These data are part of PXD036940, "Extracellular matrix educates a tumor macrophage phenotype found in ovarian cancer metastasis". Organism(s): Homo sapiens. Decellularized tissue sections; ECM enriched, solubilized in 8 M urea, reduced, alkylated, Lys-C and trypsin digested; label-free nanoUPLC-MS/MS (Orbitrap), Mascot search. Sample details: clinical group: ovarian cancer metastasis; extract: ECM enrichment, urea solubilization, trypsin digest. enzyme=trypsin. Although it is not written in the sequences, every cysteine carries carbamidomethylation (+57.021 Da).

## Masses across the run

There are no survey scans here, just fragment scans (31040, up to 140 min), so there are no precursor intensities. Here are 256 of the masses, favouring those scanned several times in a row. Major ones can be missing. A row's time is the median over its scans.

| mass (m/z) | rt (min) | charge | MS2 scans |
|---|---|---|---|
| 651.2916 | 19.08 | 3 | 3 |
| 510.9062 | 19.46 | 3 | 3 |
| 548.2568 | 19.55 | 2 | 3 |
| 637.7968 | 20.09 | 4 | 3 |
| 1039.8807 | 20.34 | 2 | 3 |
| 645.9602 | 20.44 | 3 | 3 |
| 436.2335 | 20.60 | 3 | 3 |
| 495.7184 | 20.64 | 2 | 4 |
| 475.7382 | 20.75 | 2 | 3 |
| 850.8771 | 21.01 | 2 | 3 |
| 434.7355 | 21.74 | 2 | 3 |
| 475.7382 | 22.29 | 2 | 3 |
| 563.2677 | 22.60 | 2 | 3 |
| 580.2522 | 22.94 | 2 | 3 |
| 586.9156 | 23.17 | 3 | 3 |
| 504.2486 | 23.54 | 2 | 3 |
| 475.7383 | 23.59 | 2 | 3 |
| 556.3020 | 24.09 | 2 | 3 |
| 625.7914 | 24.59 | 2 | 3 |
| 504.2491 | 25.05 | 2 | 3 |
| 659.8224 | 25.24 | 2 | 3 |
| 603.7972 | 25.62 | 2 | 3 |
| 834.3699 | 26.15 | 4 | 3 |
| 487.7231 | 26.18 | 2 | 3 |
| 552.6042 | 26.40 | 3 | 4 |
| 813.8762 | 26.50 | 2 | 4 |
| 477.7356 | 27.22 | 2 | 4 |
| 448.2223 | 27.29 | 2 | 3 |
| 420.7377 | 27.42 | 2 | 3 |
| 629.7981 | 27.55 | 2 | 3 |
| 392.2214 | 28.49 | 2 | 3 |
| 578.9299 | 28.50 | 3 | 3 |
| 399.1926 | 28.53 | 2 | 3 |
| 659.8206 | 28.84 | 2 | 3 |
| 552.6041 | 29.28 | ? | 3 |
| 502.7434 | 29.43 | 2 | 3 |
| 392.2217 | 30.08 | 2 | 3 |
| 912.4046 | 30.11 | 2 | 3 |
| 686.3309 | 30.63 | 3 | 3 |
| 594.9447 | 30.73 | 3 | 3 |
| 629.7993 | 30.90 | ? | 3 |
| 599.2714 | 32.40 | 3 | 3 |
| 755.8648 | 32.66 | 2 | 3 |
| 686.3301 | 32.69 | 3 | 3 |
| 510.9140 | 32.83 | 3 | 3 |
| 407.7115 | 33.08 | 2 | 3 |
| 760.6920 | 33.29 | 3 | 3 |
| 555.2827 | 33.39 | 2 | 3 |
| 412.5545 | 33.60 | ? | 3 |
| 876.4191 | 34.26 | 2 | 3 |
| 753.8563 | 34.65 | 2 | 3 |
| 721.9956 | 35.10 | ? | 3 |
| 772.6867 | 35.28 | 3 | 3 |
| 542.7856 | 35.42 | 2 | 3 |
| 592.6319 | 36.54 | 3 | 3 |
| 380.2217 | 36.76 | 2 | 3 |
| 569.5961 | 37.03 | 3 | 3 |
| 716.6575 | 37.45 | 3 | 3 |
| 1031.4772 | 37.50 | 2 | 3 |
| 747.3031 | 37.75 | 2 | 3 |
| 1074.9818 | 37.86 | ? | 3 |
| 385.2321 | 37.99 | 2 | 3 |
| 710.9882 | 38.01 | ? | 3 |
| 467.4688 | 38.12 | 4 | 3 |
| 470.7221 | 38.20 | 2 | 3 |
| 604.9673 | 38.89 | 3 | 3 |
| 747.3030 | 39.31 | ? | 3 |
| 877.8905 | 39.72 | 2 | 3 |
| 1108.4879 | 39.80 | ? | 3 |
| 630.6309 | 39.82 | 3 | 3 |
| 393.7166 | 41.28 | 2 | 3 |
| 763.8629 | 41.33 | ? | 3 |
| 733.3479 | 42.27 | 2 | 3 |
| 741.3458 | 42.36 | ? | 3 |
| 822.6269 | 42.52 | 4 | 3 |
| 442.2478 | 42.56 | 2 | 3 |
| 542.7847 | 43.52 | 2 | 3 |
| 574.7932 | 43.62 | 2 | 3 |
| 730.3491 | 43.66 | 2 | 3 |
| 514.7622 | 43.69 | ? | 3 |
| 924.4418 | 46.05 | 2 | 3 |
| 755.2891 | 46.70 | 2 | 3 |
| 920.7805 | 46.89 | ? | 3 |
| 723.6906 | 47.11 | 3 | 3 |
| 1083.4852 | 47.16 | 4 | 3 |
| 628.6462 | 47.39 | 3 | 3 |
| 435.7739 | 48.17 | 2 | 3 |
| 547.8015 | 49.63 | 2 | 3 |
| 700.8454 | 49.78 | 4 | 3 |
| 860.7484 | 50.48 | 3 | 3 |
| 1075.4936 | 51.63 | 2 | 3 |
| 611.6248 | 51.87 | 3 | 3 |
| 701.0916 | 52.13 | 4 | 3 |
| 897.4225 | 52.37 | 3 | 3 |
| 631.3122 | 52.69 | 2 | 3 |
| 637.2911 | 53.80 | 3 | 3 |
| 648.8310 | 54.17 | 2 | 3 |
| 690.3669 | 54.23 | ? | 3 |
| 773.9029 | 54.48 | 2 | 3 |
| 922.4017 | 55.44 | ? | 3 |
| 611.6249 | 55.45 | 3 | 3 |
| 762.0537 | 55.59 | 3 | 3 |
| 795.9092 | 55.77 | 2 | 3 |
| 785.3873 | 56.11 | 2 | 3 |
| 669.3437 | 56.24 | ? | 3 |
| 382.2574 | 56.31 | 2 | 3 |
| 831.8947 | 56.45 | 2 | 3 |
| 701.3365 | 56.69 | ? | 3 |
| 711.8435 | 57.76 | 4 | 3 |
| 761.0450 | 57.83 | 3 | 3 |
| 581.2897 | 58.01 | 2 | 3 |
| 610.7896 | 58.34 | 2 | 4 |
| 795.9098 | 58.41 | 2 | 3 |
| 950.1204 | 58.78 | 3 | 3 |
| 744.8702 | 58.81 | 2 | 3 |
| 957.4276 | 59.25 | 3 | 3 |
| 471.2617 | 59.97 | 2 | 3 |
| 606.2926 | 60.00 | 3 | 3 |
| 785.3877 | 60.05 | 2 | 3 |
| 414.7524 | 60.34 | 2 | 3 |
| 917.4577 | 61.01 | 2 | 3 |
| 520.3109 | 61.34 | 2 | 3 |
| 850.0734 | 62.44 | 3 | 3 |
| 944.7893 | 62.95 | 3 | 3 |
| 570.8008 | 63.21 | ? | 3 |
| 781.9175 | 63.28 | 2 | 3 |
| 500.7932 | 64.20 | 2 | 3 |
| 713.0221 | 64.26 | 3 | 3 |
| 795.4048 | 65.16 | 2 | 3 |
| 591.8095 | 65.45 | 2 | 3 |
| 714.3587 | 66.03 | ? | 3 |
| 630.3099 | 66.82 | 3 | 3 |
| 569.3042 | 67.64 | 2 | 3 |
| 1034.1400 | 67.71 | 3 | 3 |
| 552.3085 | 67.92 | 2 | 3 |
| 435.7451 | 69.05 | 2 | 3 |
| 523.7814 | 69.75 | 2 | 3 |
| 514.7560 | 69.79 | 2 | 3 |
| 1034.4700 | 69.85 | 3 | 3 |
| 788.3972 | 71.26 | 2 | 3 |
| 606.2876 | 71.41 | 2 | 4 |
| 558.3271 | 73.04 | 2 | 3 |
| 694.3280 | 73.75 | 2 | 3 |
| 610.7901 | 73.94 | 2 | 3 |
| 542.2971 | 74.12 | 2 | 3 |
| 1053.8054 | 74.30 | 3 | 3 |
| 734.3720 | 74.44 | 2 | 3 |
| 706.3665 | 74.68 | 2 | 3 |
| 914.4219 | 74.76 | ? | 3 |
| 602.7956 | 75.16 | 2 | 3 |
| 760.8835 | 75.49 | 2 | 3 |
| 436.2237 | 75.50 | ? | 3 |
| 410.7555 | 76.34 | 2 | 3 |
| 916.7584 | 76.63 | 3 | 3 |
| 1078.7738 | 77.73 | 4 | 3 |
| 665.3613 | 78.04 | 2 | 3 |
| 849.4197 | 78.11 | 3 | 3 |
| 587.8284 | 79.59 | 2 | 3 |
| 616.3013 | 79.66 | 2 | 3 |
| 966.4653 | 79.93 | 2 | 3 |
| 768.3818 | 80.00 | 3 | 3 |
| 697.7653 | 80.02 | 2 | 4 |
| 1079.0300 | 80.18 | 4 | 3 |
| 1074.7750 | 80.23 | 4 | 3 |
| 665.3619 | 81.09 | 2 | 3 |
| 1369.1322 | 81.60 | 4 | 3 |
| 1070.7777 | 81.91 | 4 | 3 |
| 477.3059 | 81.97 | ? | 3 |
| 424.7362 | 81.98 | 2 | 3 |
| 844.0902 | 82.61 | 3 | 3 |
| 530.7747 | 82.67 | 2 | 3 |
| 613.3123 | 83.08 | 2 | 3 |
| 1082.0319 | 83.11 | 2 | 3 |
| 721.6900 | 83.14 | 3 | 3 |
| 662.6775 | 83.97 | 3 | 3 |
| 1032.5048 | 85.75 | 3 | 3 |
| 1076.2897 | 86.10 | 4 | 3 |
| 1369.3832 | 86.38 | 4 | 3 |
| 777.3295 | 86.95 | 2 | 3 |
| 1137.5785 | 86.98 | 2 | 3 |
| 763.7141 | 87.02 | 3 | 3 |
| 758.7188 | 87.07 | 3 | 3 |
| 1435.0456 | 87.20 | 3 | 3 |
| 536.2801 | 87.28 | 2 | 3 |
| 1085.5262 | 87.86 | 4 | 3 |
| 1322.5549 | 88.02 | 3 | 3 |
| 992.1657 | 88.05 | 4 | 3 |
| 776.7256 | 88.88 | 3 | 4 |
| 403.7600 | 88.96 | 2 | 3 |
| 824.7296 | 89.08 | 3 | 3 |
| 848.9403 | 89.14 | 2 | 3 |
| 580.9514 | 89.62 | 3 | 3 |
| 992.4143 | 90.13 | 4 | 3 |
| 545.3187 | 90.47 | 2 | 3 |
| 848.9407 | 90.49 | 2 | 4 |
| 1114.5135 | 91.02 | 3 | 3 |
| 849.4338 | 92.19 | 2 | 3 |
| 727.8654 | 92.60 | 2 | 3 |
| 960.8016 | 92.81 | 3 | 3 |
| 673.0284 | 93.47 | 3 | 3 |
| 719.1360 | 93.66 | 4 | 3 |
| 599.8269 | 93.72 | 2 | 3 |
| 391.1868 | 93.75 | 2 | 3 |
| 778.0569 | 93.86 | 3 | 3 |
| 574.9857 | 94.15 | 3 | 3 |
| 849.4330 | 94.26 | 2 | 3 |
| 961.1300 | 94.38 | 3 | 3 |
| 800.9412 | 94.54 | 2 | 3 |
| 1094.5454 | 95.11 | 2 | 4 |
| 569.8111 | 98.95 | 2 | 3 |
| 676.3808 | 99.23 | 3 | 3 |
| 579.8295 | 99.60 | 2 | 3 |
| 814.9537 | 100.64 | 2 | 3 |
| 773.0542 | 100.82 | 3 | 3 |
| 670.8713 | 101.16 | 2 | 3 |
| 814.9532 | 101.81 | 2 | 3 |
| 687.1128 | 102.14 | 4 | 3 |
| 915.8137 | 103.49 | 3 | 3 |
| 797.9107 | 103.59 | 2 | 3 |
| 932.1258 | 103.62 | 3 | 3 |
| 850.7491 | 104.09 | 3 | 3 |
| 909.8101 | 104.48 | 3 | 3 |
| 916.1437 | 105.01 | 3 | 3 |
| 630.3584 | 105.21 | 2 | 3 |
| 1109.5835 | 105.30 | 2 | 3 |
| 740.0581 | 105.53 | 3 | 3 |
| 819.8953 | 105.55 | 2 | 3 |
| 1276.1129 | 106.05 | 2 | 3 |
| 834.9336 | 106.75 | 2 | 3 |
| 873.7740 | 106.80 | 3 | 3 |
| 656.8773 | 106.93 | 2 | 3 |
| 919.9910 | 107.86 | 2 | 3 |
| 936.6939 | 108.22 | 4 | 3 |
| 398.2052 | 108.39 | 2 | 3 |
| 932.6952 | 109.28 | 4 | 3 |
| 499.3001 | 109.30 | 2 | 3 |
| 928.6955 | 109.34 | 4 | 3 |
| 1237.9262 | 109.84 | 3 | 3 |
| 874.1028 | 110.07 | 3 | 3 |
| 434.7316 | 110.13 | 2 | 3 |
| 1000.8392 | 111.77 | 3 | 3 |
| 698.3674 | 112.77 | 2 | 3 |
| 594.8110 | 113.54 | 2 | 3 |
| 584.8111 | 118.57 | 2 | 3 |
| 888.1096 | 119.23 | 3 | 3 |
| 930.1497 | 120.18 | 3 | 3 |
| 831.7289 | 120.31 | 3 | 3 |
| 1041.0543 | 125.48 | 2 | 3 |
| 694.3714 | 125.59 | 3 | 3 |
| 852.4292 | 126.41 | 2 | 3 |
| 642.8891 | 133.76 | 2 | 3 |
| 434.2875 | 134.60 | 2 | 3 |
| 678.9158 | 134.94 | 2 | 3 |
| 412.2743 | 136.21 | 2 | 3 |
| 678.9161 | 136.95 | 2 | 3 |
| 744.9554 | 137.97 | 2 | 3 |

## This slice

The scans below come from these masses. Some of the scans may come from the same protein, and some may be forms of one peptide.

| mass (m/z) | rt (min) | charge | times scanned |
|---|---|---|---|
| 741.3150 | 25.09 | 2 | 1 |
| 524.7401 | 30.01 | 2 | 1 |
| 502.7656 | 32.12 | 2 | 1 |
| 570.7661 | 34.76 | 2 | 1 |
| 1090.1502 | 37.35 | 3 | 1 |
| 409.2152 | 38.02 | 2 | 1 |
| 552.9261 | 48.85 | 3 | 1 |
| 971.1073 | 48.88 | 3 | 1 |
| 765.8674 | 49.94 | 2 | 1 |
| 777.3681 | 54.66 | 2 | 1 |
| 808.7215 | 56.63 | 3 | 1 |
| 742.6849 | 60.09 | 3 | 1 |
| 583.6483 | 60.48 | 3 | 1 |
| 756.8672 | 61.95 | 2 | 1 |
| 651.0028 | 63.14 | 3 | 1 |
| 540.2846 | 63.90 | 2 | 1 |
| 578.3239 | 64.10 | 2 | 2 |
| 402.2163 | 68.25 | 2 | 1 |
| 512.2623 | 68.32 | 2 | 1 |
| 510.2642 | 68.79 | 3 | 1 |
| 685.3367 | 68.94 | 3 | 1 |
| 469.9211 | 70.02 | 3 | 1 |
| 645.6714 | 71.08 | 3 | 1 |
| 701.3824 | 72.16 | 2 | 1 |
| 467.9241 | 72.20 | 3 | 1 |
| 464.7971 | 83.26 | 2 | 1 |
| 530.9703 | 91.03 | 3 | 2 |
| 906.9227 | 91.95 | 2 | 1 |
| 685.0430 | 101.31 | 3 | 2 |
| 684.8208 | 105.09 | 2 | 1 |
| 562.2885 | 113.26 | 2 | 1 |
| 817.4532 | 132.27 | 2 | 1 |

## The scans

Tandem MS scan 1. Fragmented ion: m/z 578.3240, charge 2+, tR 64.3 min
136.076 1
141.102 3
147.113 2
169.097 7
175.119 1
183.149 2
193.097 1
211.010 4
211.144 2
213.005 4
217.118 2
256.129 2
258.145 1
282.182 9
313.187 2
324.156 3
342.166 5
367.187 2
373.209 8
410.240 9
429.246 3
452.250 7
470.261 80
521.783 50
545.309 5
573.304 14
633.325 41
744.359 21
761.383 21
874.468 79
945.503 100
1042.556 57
Assignments:
945.503 → y8
470.261 → y4
874.468 → y7
1042.556 → y9
521.783 → y9++
633.325 → y5
744.359 → y6-NH3
761.383 → y6
573.304 → PALQY internal
410.240 → PALQ internal
282.182 → b3
373.209 → y3
169.097 → PA internal
452.250 → y4-H2O
141.102 → PA-CO internal
324.156 → PPE internal
183.149 → a2
211.144 → b2
147.113 → y1
313.187 → ALQ internal
136.076 → Y immonium
258.145 → y2-H2O
Peptide call: IPALQYPPEK
Posterior probability: 99%
Also possible: none
From: Perilipin-1 (PLIN1, O60240)

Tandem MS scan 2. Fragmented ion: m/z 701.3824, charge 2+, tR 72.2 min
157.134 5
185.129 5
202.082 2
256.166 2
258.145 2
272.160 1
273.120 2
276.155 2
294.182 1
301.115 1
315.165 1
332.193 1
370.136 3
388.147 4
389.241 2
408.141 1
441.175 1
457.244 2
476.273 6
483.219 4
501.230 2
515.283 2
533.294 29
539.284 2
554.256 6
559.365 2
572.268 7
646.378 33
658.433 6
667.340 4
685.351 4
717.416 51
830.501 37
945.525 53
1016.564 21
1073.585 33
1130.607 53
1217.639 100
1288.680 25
Assignments:
1217.639 → y13
945.525 → y9
1130.607 → y12
717.416 → y7
830.501 → y8
1073.585 → y11
646.378 → y6
533.294 → y5
1288.680 → y14
1016.564 → y10
572.268 → b7
476.273 → y4
554.256 → b7-H2O
185.129 → b2
157.134 → a2
685.351 → b8
667.340 → b8-H2O
258.145 → y2-H2O
457.244 → b6
202.082 → SGG internal
276.155 → y2
389.241 → y3
273.120 → ASGG internal
515.283 → y5-H2O
272.160 → b3
301.115 → GGAD internal
Peptide call: LASGGADLALGSIEK
Posterior probability: 99%
Also possible: none
From: Perilipin-1 (PLIN1, O60240)

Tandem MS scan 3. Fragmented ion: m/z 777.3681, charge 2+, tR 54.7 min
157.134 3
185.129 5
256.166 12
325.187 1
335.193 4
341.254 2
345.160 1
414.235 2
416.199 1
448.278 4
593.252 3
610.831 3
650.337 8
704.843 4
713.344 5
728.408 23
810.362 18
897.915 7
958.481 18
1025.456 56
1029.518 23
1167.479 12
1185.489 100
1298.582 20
Assignments:
1185.489 → y10
1025.456 → y9
1298.582 → y11
810.362 → y7
256.166 → b3
1167.479 → y10-H2O
650.337 → y6
185.129 → b2
335.193 → y3
448.278 → y4
157.134 → a2
593.252 → y10++
345.160 → AIC internal
Peptide call: ALAICSQCSDISTK
Posterior probability: 99%
Also possible: none
From: RNA-binding protein RO60 (RO60, P10155)

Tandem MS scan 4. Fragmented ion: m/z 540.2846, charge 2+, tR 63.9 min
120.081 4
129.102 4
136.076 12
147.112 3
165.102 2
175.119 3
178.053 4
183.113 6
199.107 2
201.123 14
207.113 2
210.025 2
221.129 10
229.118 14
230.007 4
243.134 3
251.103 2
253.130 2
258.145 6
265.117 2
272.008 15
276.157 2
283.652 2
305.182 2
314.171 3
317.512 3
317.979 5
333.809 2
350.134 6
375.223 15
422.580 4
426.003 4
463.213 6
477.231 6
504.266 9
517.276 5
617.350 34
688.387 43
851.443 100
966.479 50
Assignments:
851.443 → y7
966.479 → y8
688.387 → y6
617.350 → y5
375.223 → y3
229.118 → b2
201.123 → a2
136.076 → Y immonium
504.266 → y4
258.145 → y2-H2O
477.231 → YALE internal
350.134 → DYA internal
129.102 → y1-H2O
243.134 → LE internal
314.171 → ALE internal
147.112 → y1
276.157 → y2
Peptide call: LDYALEVEK
Posterior probability: 99%
Also possible: none
From: ATP-citrate synthase (ACLY, P53396)

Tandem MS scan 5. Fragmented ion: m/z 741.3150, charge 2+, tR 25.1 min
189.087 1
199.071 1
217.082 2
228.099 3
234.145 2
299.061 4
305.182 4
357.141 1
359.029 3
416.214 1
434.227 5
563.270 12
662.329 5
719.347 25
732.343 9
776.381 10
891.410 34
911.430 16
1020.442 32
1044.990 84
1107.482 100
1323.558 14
Assignments:
1107.482 → y10
891.410 → y8
1020.442 → y9
1323.558 → y12
563.270 → y5
776.381 → y7
434.227 → y4
662.329 → y6
305.182 → y3
228.099 → b3-H2O
217.082 → SE internal
234.145 → y2
189.087 → SE-CO internal
199.071 → SE-H2O internal
416.214 → y4-H2O
357.141 → b4-H2O
Peptide call: ASSESEDNVEEASK
Posterior probability: 99%
Also possible: none
From: Collagen alpha-6(VI) chain (COL6A6, A6NMZ7)

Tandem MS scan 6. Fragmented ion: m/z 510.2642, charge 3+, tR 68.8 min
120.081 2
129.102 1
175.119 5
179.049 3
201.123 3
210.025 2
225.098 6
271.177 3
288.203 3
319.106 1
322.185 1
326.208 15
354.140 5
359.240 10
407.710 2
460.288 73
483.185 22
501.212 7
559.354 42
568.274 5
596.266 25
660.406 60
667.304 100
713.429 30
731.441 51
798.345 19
Assignments:
667.304 → b6
460.288 → y4
660.406 → y6
731.441 → y7
559.354 → y5
713.429 → y7-H2O
596.266 → b5
483.185 → b4
798.345 → b7
359.240 → y3
225.098 → b2
175.119 → y1
354.140 → b3
568.274 → a5
288.203 → y2
271.177 → y2-NH3
201.123 → TV internal
Peptide call: SHEEIAMATVTALR
Posterior probability: 99%
Also possible: none
From: Fructose-bisphosphate aldolase A (ALDOA, P04075)

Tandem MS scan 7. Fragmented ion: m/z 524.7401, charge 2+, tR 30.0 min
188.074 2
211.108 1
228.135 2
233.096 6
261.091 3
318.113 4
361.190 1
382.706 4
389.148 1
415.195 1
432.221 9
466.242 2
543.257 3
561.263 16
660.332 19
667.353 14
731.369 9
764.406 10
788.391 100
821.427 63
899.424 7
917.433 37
Assignments:
788.391 → y8
917.433 → y9
660.332 → y6
561.263 → y5
731.369 → y7
432.221 → y4
899.424 → y9-H2O
233.096 → a2
318.113 → b3
261.091 → b2
543.257 → y5-H2O
228.135 → GAV internal
415.195 → y4-NH3
389.148 → b4
Peptide call: MEGAVEAGER
Posterior probability: 99%
Also possible: none
From: Amine oxidase [flavin-containing] A (MAOA, P21397) (or a close relative)

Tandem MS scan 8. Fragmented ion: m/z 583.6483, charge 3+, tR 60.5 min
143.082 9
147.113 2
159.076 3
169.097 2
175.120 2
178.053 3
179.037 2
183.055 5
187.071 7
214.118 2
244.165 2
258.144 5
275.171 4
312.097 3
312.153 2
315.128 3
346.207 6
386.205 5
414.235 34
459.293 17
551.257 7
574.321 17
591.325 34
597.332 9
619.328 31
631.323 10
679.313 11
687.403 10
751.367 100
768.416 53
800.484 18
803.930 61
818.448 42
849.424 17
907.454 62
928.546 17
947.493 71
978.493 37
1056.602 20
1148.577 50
Assignments:
803.930 → y15++
768.416 → y14++
1056.602 → y9
800.484 → y7
928.546 → y8
459.293 → y4
574.321 → y5
687.403 → y6
143.082 → b2
597.332 → y10++
346.207 → y3
258.144 → y2-NH3
275.171 → y2
147.113 → y1
214.118 → b3
Peptide call: AAAGGVEHQQLLDLAQK
Posterior probability: 99%
Also possible: none
From: Cytochrome b-c1 complex subunit 1, mitochondrial (UQCRC1, P31930)

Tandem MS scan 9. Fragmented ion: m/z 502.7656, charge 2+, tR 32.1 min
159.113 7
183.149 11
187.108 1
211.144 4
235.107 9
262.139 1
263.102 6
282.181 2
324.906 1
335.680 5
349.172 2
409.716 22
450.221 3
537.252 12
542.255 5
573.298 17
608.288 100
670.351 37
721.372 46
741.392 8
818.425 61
Assignments:
608.288 → y6
818.425 → y8
721.372 → y7
409.716 → y8++
537.252 → y5
183.149 → PI-CO internal
159.113 → a2
211.144 → PI internal
450.221 → y4
349.172 → y3
282.181 → PIA internal
187.108 → b2
262.139 → y2
Peptide call: SVPIASTSDK
Posterior probability: 99%
Also possible: none
From: Perilipin-1 (PLIN1, O60240)

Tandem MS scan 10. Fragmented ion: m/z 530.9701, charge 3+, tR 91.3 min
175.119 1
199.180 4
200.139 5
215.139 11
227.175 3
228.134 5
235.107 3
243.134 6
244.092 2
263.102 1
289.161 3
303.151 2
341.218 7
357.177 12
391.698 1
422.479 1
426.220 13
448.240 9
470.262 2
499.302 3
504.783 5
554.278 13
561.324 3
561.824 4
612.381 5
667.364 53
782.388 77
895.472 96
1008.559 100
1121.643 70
Assignments:
1008.559 → y8
895.472 → y7
782.388 → y6
1121.643 → y9
667.364 → y5
554.278 → y4
426.220 → y3
357.177 → b3
215.139 → a2
448.240 → y7++
341.218 → NLL internal
243.134 → b2
228.134 → NL internal
504.783 → y8++
200.139 → NL-CO internal
199.180 → LL-CO internal
561.824 → y9++ iso1
227.175 → LL internal
561.324 → y9++
289.161 → y2
244.092 → EN internal
470.262 → b4
391.698 → y6++
175.119 → y1
Peptide call: LENLLLLDLQHNR
Posterior probability: 99%
Also possible: none
From: Prolargin (PRELP, P51888)

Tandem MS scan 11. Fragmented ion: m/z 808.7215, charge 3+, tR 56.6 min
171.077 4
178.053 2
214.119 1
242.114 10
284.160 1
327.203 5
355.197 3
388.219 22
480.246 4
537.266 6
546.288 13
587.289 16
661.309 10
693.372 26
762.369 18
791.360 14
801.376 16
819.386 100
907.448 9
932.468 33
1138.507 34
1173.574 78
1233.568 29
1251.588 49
Assignments:
819.386 → y9
1173.574 → y13
1251.588 → b14
1138.507 → b13
932.468 → y10
1233.568 → b14-H2O
388.219 → y4
762.369 → y8
801.376 → y9-H2O
587.289 → y13++
546.288 → y6
661.309 → y7
242.114 → P[+15.9949]GA internal
537.266 → PP[+15.9949]GP[+15.9949]VG internal
171.077 → P[+15.9949]G internal
480.246 → PP[+15.9949]GP[+15.9949]V internal
355.197 → LP[+15.9949]GA internal
284.160 → P[+15.9949]GL internal
Peptide call: GETGPP[+15.9949]GP[+15.9949]VGSP[+15.9949]GLP[+15.9949]GAIGTDGTP[+15.9949]GAK
Posterior probability: 20%
Also possible: GETGP[+15.9949]P[+15.9949]GPVGSP[+15.9949]GLP[+15.9949]GAIGTDGTP[+15.9949]GAK (20%)
From: Collagen alpha-2(V) chain (COL5A2, P05997), if the peptide is right

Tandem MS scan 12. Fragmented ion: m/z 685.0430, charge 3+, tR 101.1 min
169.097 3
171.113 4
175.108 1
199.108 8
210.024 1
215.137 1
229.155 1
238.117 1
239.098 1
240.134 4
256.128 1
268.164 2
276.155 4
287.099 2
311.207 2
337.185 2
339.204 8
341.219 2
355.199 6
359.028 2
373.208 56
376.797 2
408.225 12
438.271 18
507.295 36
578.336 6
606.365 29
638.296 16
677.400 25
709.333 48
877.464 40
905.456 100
Assignments:
373.208 → y4
507.295 → b6
677.400 → b8
438.271 → PAAVV internal
408.225 → PAPAA internal
339.204 → b4
578.336 → b7
355.199 → y4-H2O
240.134 → APA internal
171.113 → b2
276.155 → y3
268.164 → b3
337.185 → APAP internal
341.219 → AAVV internal
311.207 → a4
175.108 → y2
238.117 → PTG-H2O internal
256.128 → PTG internal
Peptide call: VAPAPAAVVPPTGPGMAPVPTGV
Posterior probability: 90%
Also possible: none
From: Dihydrolipoyllysine-residue acetyltransferase component of pyruvate dehydrogenase complex, mitochondrial (DLAT, P10515)

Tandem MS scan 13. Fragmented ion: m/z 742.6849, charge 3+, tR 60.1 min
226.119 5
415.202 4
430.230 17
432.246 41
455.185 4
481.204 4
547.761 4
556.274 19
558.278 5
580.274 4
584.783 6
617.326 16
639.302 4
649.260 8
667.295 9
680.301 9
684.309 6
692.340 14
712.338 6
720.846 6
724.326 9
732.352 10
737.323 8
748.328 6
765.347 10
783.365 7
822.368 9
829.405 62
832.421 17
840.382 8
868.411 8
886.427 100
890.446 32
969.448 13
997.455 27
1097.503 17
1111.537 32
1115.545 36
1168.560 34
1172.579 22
Assignments: none
Peptide call: unassigned

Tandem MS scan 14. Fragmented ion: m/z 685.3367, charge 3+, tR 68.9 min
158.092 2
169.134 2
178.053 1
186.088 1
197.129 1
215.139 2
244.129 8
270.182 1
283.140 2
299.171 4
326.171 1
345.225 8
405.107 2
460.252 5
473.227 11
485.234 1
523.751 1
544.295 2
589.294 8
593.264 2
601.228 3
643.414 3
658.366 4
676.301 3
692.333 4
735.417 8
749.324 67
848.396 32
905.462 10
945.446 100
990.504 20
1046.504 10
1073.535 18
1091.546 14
Assignments:
945.446 → y8
749.324 → y6
848.396 → y7
990.504 → b10-H2O
1091.546 → b11-H2O
473.227 → y8++
1046.504 → y9
589.294 → y5
735.417 → b7
345.225 → y3
460.252 → y4
299.171 → b3
601.228 → PVCED internal
169.134 → PV-CO internal
158.092 → a2
405.107 → CED internal
186.088 → b2
523.751 → y9++
197.129 → PV internal
Peptide call: NALVSHLDGTTPVCEDIGR
Posterior probability: 99%
Also possible: none
From: Cytochrome b-c1 complex subunit 1, mitochondrial (UQCRC1, P31930)

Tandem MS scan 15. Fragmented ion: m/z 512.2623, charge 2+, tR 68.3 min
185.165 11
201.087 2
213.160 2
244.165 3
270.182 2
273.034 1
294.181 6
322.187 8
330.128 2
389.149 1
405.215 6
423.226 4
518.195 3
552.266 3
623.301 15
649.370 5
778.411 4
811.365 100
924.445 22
Assignments:
811.365 → y7
924.445 → y8
623.301 → y5
185.165 → a2
405.215 → y3-H2O
294.181 → y2
423.226 → y3
552.266 → y4
330.128 → AEE internal
213.160 → b2
270.182 → b3
201.087 → AE internal
389.149 → GMAE internal
Peptide call: VLGMAEEFK
Posterior probability: 99%
Also possible: none
From: Hydroxysteroid dehydrogenase-like protein 2 (HSDL2, Q6YN16)

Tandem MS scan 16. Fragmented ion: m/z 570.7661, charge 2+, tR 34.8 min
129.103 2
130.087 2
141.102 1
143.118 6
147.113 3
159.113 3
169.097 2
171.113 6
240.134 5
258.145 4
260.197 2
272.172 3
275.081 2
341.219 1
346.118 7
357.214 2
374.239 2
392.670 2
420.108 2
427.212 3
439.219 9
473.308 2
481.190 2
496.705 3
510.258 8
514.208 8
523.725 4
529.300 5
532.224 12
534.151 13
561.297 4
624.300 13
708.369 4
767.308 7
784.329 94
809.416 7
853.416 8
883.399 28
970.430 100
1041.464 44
Assignments:
970.430 → y8
784.329 → y6
1041.464 → y9
883.399 → y7
624.300 → y5
439.219 → y3
510.258 → y4
346.118 → CNA internal
767.308 → y6-NH3
143.118 → a2
171.113 → b2
240.134 → b3-H2O
258.145 → b3
147.113 → y1
357.214 → b4
129.103 → y1-H2O
275.081 → CN internal
392.670 → y6++
130.087 → y1-NH3
Peptide call: VASVCNAYEK
Posterior probability: 90%
Also possible: none
From: Perilipin-1 (PLIN1, O60240)

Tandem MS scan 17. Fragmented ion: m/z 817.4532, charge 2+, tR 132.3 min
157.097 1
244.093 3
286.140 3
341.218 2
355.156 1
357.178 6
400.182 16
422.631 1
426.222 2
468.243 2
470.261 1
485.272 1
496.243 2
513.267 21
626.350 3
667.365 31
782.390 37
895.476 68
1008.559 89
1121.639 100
Against scan 10, the neutral mass is about 43.00 Da heavier. The peaks in common include that scan's y3, y5, y6, y7, y8 and y9. Shifted by that mass: that scan's b2 to 286.140, b3 to 400.182, b4 to 513.267.
Assignments:
1121.639 → y9
1008.559 → y8
895.476 → y7
782.390 → y6
667.365 → y5
513.267 → b4
400.182 → b3
357.178 → ENL internal
626.350 → b5
286.140 → b2
244.093 → EN internal
426.222 → y3
496.243 → b4-NH3
341.218 → NLL internal
157.097 → b1
485.272 → a4
470.261 → ENLL internal
Peptide call: [+43.0058]-LENLLLLDLQHNR
Posterior probability: 85%
Also possible: none
From: Prolargin (PRELP, P51888)

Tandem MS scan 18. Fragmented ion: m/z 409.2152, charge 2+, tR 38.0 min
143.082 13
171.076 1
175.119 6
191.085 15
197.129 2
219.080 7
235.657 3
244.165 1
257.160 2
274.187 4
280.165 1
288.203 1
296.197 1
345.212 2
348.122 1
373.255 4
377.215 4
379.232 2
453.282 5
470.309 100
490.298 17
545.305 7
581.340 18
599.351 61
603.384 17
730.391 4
Assignments:
470.309 → y4
599.351 → y5
581.340 → y5-H2O
191.085 → a2
219.080 → b2
175.119 → y1
453.282 → y4-NH3
274.187 → y2
730.391 → y6
373.255 → y3
235.657 → y4++
257.160 → y2-NH3
197.129 → PV internal
296.197 → PVV internal
348.122 → b3
Peptide call: SMEPVVR
Posterior probability: 99%
Also possible: none
From: Perilipin-1 (PLIN1, O60240)

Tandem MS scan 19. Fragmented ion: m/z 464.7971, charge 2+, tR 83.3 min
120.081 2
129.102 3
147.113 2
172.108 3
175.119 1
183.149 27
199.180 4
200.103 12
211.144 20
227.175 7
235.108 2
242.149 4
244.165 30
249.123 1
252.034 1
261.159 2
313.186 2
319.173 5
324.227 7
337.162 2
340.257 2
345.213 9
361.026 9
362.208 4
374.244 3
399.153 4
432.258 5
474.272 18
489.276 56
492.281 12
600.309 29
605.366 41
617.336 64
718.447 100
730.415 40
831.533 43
Assignments:
718.447 → y6
831.533 → y7
605.366 → y5
244.165 → y2
183.149 → a2
211.144 → b2
474.272 → y4-H2O
492.281 → y4
345.213 → y3
324.227 → b3
227.175 → LI internal
199.180 → LI-CO internal
362.208 → IFT internal
374.244 → IIF internal
129.102 → y1-H2O
147.113 → y1
120.081 → F immonium
261.159 → IF internal
340.257 → LII internal
249.123 → FT internal
Peptide call: PLIIFTPK
Posterior probability: 99%
Also possible: none
From: 2-oxoglutarate dehydrogenase complex component E1 (OGDH, Q02218) (or a close relative)

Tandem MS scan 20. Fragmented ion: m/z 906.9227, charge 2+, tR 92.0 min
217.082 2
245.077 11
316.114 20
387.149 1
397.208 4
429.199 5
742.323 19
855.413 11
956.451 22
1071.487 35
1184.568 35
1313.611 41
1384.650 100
Assignments:
1384.650 → y12
1313.611 → y11
1071.487 → y9
1184.568 → y10
956.451 → y8
316.114 → b3
742.323 → y6
245.077 → b2
855.413 → y7
429.199 → b4
397.208 → y3
217.082 → a2
Peptide call: DEAIAELDTLSEESYK
Posterior probability: 99%
Also possible: none
From: 14-3-3 protein zeta/delta (YWHAZ, P63104)

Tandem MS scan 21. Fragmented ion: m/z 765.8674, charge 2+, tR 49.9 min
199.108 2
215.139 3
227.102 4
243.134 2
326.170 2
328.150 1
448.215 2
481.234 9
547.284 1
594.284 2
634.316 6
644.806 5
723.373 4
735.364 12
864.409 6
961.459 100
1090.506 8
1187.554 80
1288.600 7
Assignments:
961.459 → y9
1187.554 → y11
735.364 → y7
481.234 → y9++
1090.506 → y10
1288.600 → y12
864.409 → y8
634.316 → y6
644.806 → y12++
227.102 → PE internal
215.139 → a2
199.108 → TP internal
326.170 → b3-H2O
594.284 → y11++
448.215 → y4
243.134 → b2
547.284 → y5
328.150 → TPE internal
Peptide call: EITPEPETSVTGDR
Posterior probability: 99%
Also possible: none
From: Collagen alpha-6(VI) chain (COL6A6, A6NMZ7)

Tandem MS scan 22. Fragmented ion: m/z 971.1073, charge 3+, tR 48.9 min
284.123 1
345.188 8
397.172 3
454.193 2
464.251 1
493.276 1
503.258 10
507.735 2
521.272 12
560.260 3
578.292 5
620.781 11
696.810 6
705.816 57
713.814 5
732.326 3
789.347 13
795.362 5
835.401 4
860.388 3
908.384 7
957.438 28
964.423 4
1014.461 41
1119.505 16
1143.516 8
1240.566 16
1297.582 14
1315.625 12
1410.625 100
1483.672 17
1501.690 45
Assignments:
1410.625 → y15
705.816 → y15++
1501.690 → b17
1014.461 → y11
957.438 → y10
1483.672 → b17-H2O
1119.505 → b13
1240.566 → y13
1297.582 → y14
789.347 → y8
521.272 → b6
1315.625 → b15
620.781 → y13++
503.258 → y5
1143.516 → y12
345.188 → y3
696.810 → y15-H2O++
578.292 → b7
860.388 → y9
397.172 → EP[+15.9949]GP internal
732.326 → y7
454.193 → P[+15.9949]GPEG internal
507.735 → y11++
284.123 → GP[+15.9949]P[+15.9949] internal
464.251 → PP[+15.9949]GPV internal
493.276 → a6
Peptide call: GPP[+15.9949]GPVGP[+15.9949]P[+15.9949]GSNGPVGEP[+15.9949]GPEGPAGNDGTP[+15.9949]GR
Posterior probability: 30%
Also possible: none
From: Collagen alpha-2(V) chain (COL5A2, P05997), if the peptide is right

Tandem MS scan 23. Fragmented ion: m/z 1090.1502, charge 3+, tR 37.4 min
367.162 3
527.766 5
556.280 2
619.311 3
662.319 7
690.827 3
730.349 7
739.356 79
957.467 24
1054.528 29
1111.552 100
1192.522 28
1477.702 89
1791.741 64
Assignments:
1111.552 → y12
1477.702 → y16
739.356 → y16++
1791.741 → b20
1054.528 → y11
1192.522 → b14
957.467 → y10
662.319 → y14++
730.349 → y16-H2O++
527.766 → y11++
690.827 → y15++
367.162 → PGPD internal
619.311 → y6
556.280 → y12++
Peptide call: GPAGPP[+15.9949]GGP[+15.9949]GDKGDP[+15.9949]GEDGQPGPDGPP[+15.9949]GPAGTTGQR
Posterior probability: 30%
Also possible: none
From: Collagen alpha-2(V) chain (COL5A2, P05997), if the peptide is right

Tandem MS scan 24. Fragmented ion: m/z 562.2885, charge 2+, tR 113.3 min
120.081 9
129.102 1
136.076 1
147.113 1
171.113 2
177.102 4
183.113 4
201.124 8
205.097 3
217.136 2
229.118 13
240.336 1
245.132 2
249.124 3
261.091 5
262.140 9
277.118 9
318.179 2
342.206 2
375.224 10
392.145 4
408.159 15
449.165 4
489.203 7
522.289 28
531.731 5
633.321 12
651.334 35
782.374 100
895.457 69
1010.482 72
Assignments:
782.374 → y6
1010.482 → y8
895.457 → y7
651.334 → y5
522.289 → y4
408.159 → MEF internal
229.118 → b2
633.321 → y5-H2O
375.224 → y3
262.140 → y2
120.081 → F immonium
277.118 → EF internal
201.124 → a2
489.203 → DIME internal
261.091 → ME internal
249.124 → EF-CO internal
342.206 → b3
217.136 → IM-CO internal
245.132 → IM internal
129.102 → y1-H2O
147.113 → y1
Peptide call: LDIMEFLDK
Posterior probability: 99%
Also possible: none
From: [Pyruvate dehydrogenase (acetyl-transferring)] kinase isozyme 2, mitochondrial (PDK2, Q15119)

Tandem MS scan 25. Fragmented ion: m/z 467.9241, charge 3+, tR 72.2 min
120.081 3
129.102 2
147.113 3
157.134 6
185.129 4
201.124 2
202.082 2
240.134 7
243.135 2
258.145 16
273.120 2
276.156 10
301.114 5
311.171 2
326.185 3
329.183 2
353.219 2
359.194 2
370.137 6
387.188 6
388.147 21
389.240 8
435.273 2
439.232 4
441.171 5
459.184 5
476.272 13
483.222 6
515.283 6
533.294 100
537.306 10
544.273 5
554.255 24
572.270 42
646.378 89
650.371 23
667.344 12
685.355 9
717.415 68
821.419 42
Same neutral mass as scan 2, at another charge and at about the same time. Shared peaks include scan 2's b7, b8, y2, y3, y4, y5, y6 and y7.
Assignments:
533.294 → y5
646.378 → y6
717.415 → y7
572.270 → b7
554.255 → b7-H2O
258.145 → y2-H2O
476.272 → y4
667.344 → b8-H2O
276.156 → y2
685.355 → b8
389.240 → y3
515.283 → y5-H2O
157.134 → a2
387.188 → GSIE internal
544.273 → a7
301.114 → GGAD internal
439.232 → b6-H2O
185.129 → b2
147.113 → y1
311.171 → b4-H2O
202.082 → SGG internal
273.120 → ASGG internal
329.183 → b4
201.124 → SI internal
129.102 → y1-H2O
243.135 → IE internal
Peptide call: LASGGADLALGSIEK
Posterior probability: 99%
Also possible: none
From: Perilipin-1 (PLIN1, O60240)

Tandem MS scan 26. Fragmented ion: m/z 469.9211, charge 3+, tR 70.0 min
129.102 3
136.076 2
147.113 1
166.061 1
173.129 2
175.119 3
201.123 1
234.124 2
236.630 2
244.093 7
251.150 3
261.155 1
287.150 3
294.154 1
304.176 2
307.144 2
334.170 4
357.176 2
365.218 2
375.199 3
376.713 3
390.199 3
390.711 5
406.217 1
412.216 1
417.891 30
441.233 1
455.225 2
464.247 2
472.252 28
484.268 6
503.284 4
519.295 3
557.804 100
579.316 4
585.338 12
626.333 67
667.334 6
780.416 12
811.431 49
Assignments:
557.804 → y9++
626.333 → y10++
811.431 → y7
417.891 → y10+++
472.252 → y4
585.338 → y5
484.268 → y8++
579.316 → b4-H2O
175.119 → y1
375.199 → y3
129.102 → a1
304.176 → FR internal
455.225 → y4-NH3
236.630 → y4++
464.247 → precursor-NH3+++
441.233 → HFR internal
406.217 → y7++
412.216 → b6++
294.154 → b2
Peptide call: [+43.0058]-IHFRPELPAER
Posterior probability: 85%
Also possible: none
From: Amine oxidase [flavin-containing] A (MAOA, P21397)

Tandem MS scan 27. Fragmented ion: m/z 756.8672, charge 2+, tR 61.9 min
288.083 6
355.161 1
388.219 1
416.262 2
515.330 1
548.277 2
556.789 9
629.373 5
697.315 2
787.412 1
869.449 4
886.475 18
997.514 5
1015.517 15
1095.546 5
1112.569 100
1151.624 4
Assignments:
1112.569 → y9
886.475 → y7
1015.517 → y8
556.789 → y9++
288.083 → b3
629.373 → y5
997.514 → y8-H2O
1095.546 → y9-NH3
869.449 → y7-NH3
416.262 → y3
548.277 → y9-NH3++
697.315 → PEQENV internal
515.330 → y4
355.161 → PEQ internal
Peptide call: DGDLPEQENVLQR
Posterior probability: 99%
Also possible: none
From: Perilipin-1 (PLIN1, O60240)

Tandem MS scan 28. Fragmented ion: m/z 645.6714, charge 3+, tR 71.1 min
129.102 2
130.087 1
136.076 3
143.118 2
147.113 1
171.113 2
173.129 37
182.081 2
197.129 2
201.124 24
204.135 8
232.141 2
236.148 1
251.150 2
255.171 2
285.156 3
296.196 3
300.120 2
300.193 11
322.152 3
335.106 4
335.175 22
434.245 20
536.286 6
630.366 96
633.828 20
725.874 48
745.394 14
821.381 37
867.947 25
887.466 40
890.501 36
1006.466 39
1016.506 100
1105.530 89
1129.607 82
Assignments:
1016.506 → y10
630.366 → y6
725.874 → y14++
887.466 → y9
173.129 → a2
867.947 → y17++
201.124 → b2
335.175 → y3
434.245 → y4
633.828 → y12++
745.394 → y7
300.193 → b3
204.135 → y2
285.156 → VAN internal
296.196 → PVV internal
322.152 → PSH internal
251.150 → HL internal
171.113 → VA internal
197.129 → PV internal
143.118 → VA-CO internal
129.102 → y1-H2O
147.113 → y1
130.087 → y1-NH3
Peptide call: SLVANPSHLEAADPVVMGK
Posterior probability: 99%
Also possible: none
From: 2-oxoglutarate dehydrogenase complex component E1 (OGDH, Q02218)

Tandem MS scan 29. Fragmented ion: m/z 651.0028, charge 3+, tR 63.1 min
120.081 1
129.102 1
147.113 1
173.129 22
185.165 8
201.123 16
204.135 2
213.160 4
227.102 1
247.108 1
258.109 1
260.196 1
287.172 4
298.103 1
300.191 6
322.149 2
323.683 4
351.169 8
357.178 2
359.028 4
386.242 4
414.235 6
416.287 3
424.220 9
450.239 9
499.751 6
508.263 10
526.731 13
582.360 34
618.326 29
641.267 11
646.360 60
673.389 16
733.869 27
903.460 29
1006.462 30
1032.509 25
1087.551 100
Relative to scan 28, this peptide measures about 15.99 Da heavier. Shared peaks include that scan's b2, b3, y1 and y2. Shifted by that mass: scan 28's y3 to 351.169, y4 to 450.239, y6 to 646.360, y9 to 903.460, y10 to 1032.509.
Assignments:
646.360 → y6
582.360 → y6-CH4SO
903.460 → y9
733.869 → y14++
1032.509 → y10
173.129 → a2
201.123 → b2
450.239 → y4
185.165 → LV-CO internal
351.169 → y3
300.191 → b3
213.160 → LV internal
287.172 → y3-CH4SO
323.683 → y6++
386.242 → y4-CH4SO
322.149 → PSH internal
204.135 → y2
258.109 → AAD internal
147.113 → y1
129.102 → y1-H2O
Peptide call: SLVANPSHLEAADPVVM[+15.9949]GK
Posterior probability: 99%
Also possible: none
From: 2-oxoglutarate dehydrogenase complex component E1 (OGDH, Q02218)

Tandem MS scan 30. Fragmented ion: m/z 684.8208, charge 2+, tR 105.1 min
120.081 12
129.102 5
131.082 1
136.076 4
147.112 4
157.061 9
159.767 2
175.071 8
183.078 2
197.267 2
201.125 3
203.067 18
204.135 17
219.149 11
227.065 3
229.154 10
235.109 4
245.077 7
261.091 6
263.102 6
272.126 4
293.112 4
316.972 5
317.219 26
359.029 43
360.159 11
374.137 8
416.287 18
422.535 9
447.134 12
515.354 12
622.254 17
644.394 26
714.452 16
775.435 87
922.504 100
Assignments:
922.504 → y8
775.435 → y7
644.394 → y6
317.219 → y3
203.067 → b2
416.287 → y4
204.135 → y2
515.354 → y5
447.134 → b4
120.081 → F immonium
360.159 → MEV internal
175.071 → a2
245.077 → DE internal
261.091 → ME internal
263.102 → DF internal
129.102 → y1-H2O
235.109 → DF-CO internal
147.112 → y1
227.065 → DE-H2O internal
Peptide call: SDEDFMEVVLGK
Posterior probability: 99%
Also possible: none
From: Peroxisomal multifunctional enzyme type 2 (HSD17B4, P51659)

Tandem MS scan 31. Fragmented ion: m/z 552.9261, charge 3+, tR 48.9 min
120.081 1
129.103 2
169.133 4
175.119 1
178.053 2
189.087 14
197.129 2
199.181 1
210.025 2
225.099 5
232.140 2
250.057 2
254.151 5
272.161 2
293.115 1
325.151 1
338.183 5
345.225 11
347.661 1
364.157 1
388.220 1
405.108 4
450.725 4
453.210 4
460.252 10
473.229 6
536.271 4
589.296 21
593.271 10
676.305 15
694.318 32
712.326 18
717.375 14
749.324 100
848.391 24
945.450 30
Compared with scan 14, this peptide measures about 397.23 Da lighter. The peaks in common include scan 14's y3, y4, y5, y6, y7, y8 and y8++. Shifted by that mass: scan 14's b7 to 338.183 (b3 here).
Assignments:
749.324 → y6
694.318 → b7-H2O
945.450 → y8
848.391 → y7
589.296 → y5
712.326 → b7
345.225 → y3
460.252 → y4
593.271 → b6-H2O
473.229 → y8++
338.183 → b3
225.099 → b2
405.108 → CED internal
453.210 → b4
169.133 → PV-CO internal
197.129 → PV internal
232.140 → y2
175.119 → y1
347.661 → b7-H2O++
Peptide call: SHLDGTTPVCEDIGR
Posterior probability: 99%
Also possible: none
From: Cytochrome b-c1 complex subunit 1, mitochondrial (UQCRC1, P31930)

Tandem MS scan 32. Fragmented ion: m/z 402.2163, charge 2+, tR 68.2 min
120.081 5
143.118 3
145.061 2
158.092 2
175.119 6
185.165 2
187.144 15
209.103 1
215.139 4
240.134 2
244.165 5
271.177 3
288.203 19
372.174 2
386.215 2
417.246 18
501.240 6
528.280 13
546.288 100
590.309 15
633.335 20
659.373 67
Assignments:
546.288 → y4
659.373 → y5
288.203 → y2
417.246 → y3
528.280 → y4-H2O
175.119 → y1
271.177 → y2-NH3
145.061 → b2
372.174 → LEE internal
158.092 → y1-NH3
240.134 → b3-H2O
Peptide call: GSLEELR
Posterior probability: 98%
Also possible: none
From: DNA-dependent protein kinase catalytic subunit (PRKDC, P78527) (or a close relative)

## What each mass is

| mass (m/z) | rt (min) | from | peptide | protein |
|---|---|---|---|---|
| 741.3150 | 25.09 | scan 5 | ASSESEDNVEEASK | COL6A6 |
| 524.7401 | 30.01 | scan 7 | MEGAVEAGER | MAOA (or a close relative) |
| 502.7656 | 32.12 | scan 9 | SVPIASTSDK | PLIN1 |
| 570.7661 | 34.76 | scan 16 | VASVCNAYEK | PLIN1 |
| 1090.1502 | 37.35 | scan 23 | GPAGPP[+15.9949]GGP[+15.9949]GDKGDP[+15.9949]GEDGQPGPDGPP[+15.9949]GPAGTTGQR (only a guess) | COL5A2, if the peptide is right |
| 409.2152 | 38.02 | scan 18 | SMEPVVR | PLIN1 |
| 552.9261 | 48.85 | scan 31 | SHLDGTTPVCEDIGR | UQCRC1 |
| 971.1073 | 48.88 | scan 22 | GPP[+15.9949]GPVGP[+15.9949]P[+15.9949]GSNGPVGEP[+15.9949]GPEGPAGNDGTP[+15.9949]GR (only a guess) | COL5A2, if the peptide is right |
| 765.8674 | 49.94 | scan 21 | EITPEPETSVTGDR | COL6A6 |
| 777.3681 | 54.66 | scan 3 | ALAICSQCSDISTK | RO60 |
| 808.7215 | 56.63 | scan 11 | GETGPP[+15.9949]GP[+15.9949]VGSP[+15.9949]GLP[+15.9949]GAIGTDGTP[+15.9949]GAK (only a guess) | COL5A2, if the peptide is right |
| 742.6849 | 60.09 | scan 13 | no label | - |
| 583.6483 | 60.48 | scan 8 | AAAGGVEHQQLLDLAQK | UQCRC1 |
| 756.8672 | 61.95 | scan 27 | DGDLPEQENVLQR | PLIN1 |
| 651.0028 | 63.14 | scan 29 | SLVANPSHLEAADPVVM[+15.9949]GK | OGDH |
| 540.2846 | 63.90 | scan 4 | LDYALEVEK | ACLY |
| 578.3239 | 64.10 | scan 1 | IPALQYPPEK | PLIN1 |
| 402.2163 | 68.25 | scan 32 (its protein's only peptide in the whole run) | GSLEELR | PRKDC (or a close relative) (rests on one peptide) |
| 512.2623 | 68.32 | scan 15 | VLGMAEEFK | HSDL2 |
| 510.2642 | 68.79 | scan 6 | SHEEIAMATVTALR | ALDOA |
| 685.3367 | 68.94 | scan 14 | NALVSHLDGTTPVCEDIGR | UQCRC1 |
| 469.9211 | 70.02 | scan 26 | [+43.0058]-IHFRPELPAER | MAOA |
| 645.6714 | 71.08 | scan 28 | SLVANPSHLEAADPVVMGK | OGDH |
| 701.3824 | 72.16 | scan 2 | LASGGADLALGSIEK | PLIN1 |
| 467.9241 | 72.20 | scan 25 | LASGGADLALGSIEK | PLIN1 |
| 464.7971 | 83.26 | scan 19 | PLIIFTPK | OGDH (or a close relative) |
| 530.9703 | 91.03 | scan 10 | LENLLLLDLQHNR | PRELP |
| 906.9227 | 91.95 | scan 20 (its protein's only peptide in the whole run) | DEAIAELDTLSEESYK | YWHAZ (rests on one peptide) |
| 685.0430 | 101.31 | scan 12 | VAPAPAAVVPPTGPGMAPVPTGV | DLAT |
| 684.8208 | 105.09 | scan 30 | SDEDFMEVVLGK | HSD17B4 |
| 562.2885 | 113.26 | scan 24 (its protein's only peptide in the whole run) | LDIMEFLDK | PDK2 (rests on one peptide) |
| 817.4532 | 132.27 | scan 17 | [+43.0058]-LENLLLLDLQHNR | PRELP |

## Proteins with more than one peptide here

- Scans 1, 2, 9, 16, 18, 25 and 27: 6 peptides of Perilipin-1 (PLIN1, O60240). These scans cover residues 11-23, 51-60, 72-78, 102-111, 132-141 and 172-186 of its 522 residues.
- Scans 5 and 21: 2 peptides of Collagen alpha-6(VI) chain (COL6A6, A6NMZ7). These scans cover residues 139-152 and 1996-2009 of its 2263 residues.
- Scans 7 and 26: 2 peptides of Amine oxidase [flavin-containing] A (MAOA, P21397). These scans cover residues 281-291 and 445-454 of its 527 residues. 1 of the peptides could also come from a close relative.
- Scans 8, 14 and 31: 3 peptides of Cytochrome b-c1 complex subunit 1, mitochondrial (UQCRC1, P31930). These scans cover residues 232-248 and 397-415 of its 480 residues.
- Scans 19, 28 and 29: 2 peptides of 2-oxoglutarate dehydrogenase complex component E1 (OGDH, Q02218). These scans cover residues 369-387 and 853-860 of its 1023 residues. 1 of the peptides could also come from a close relative.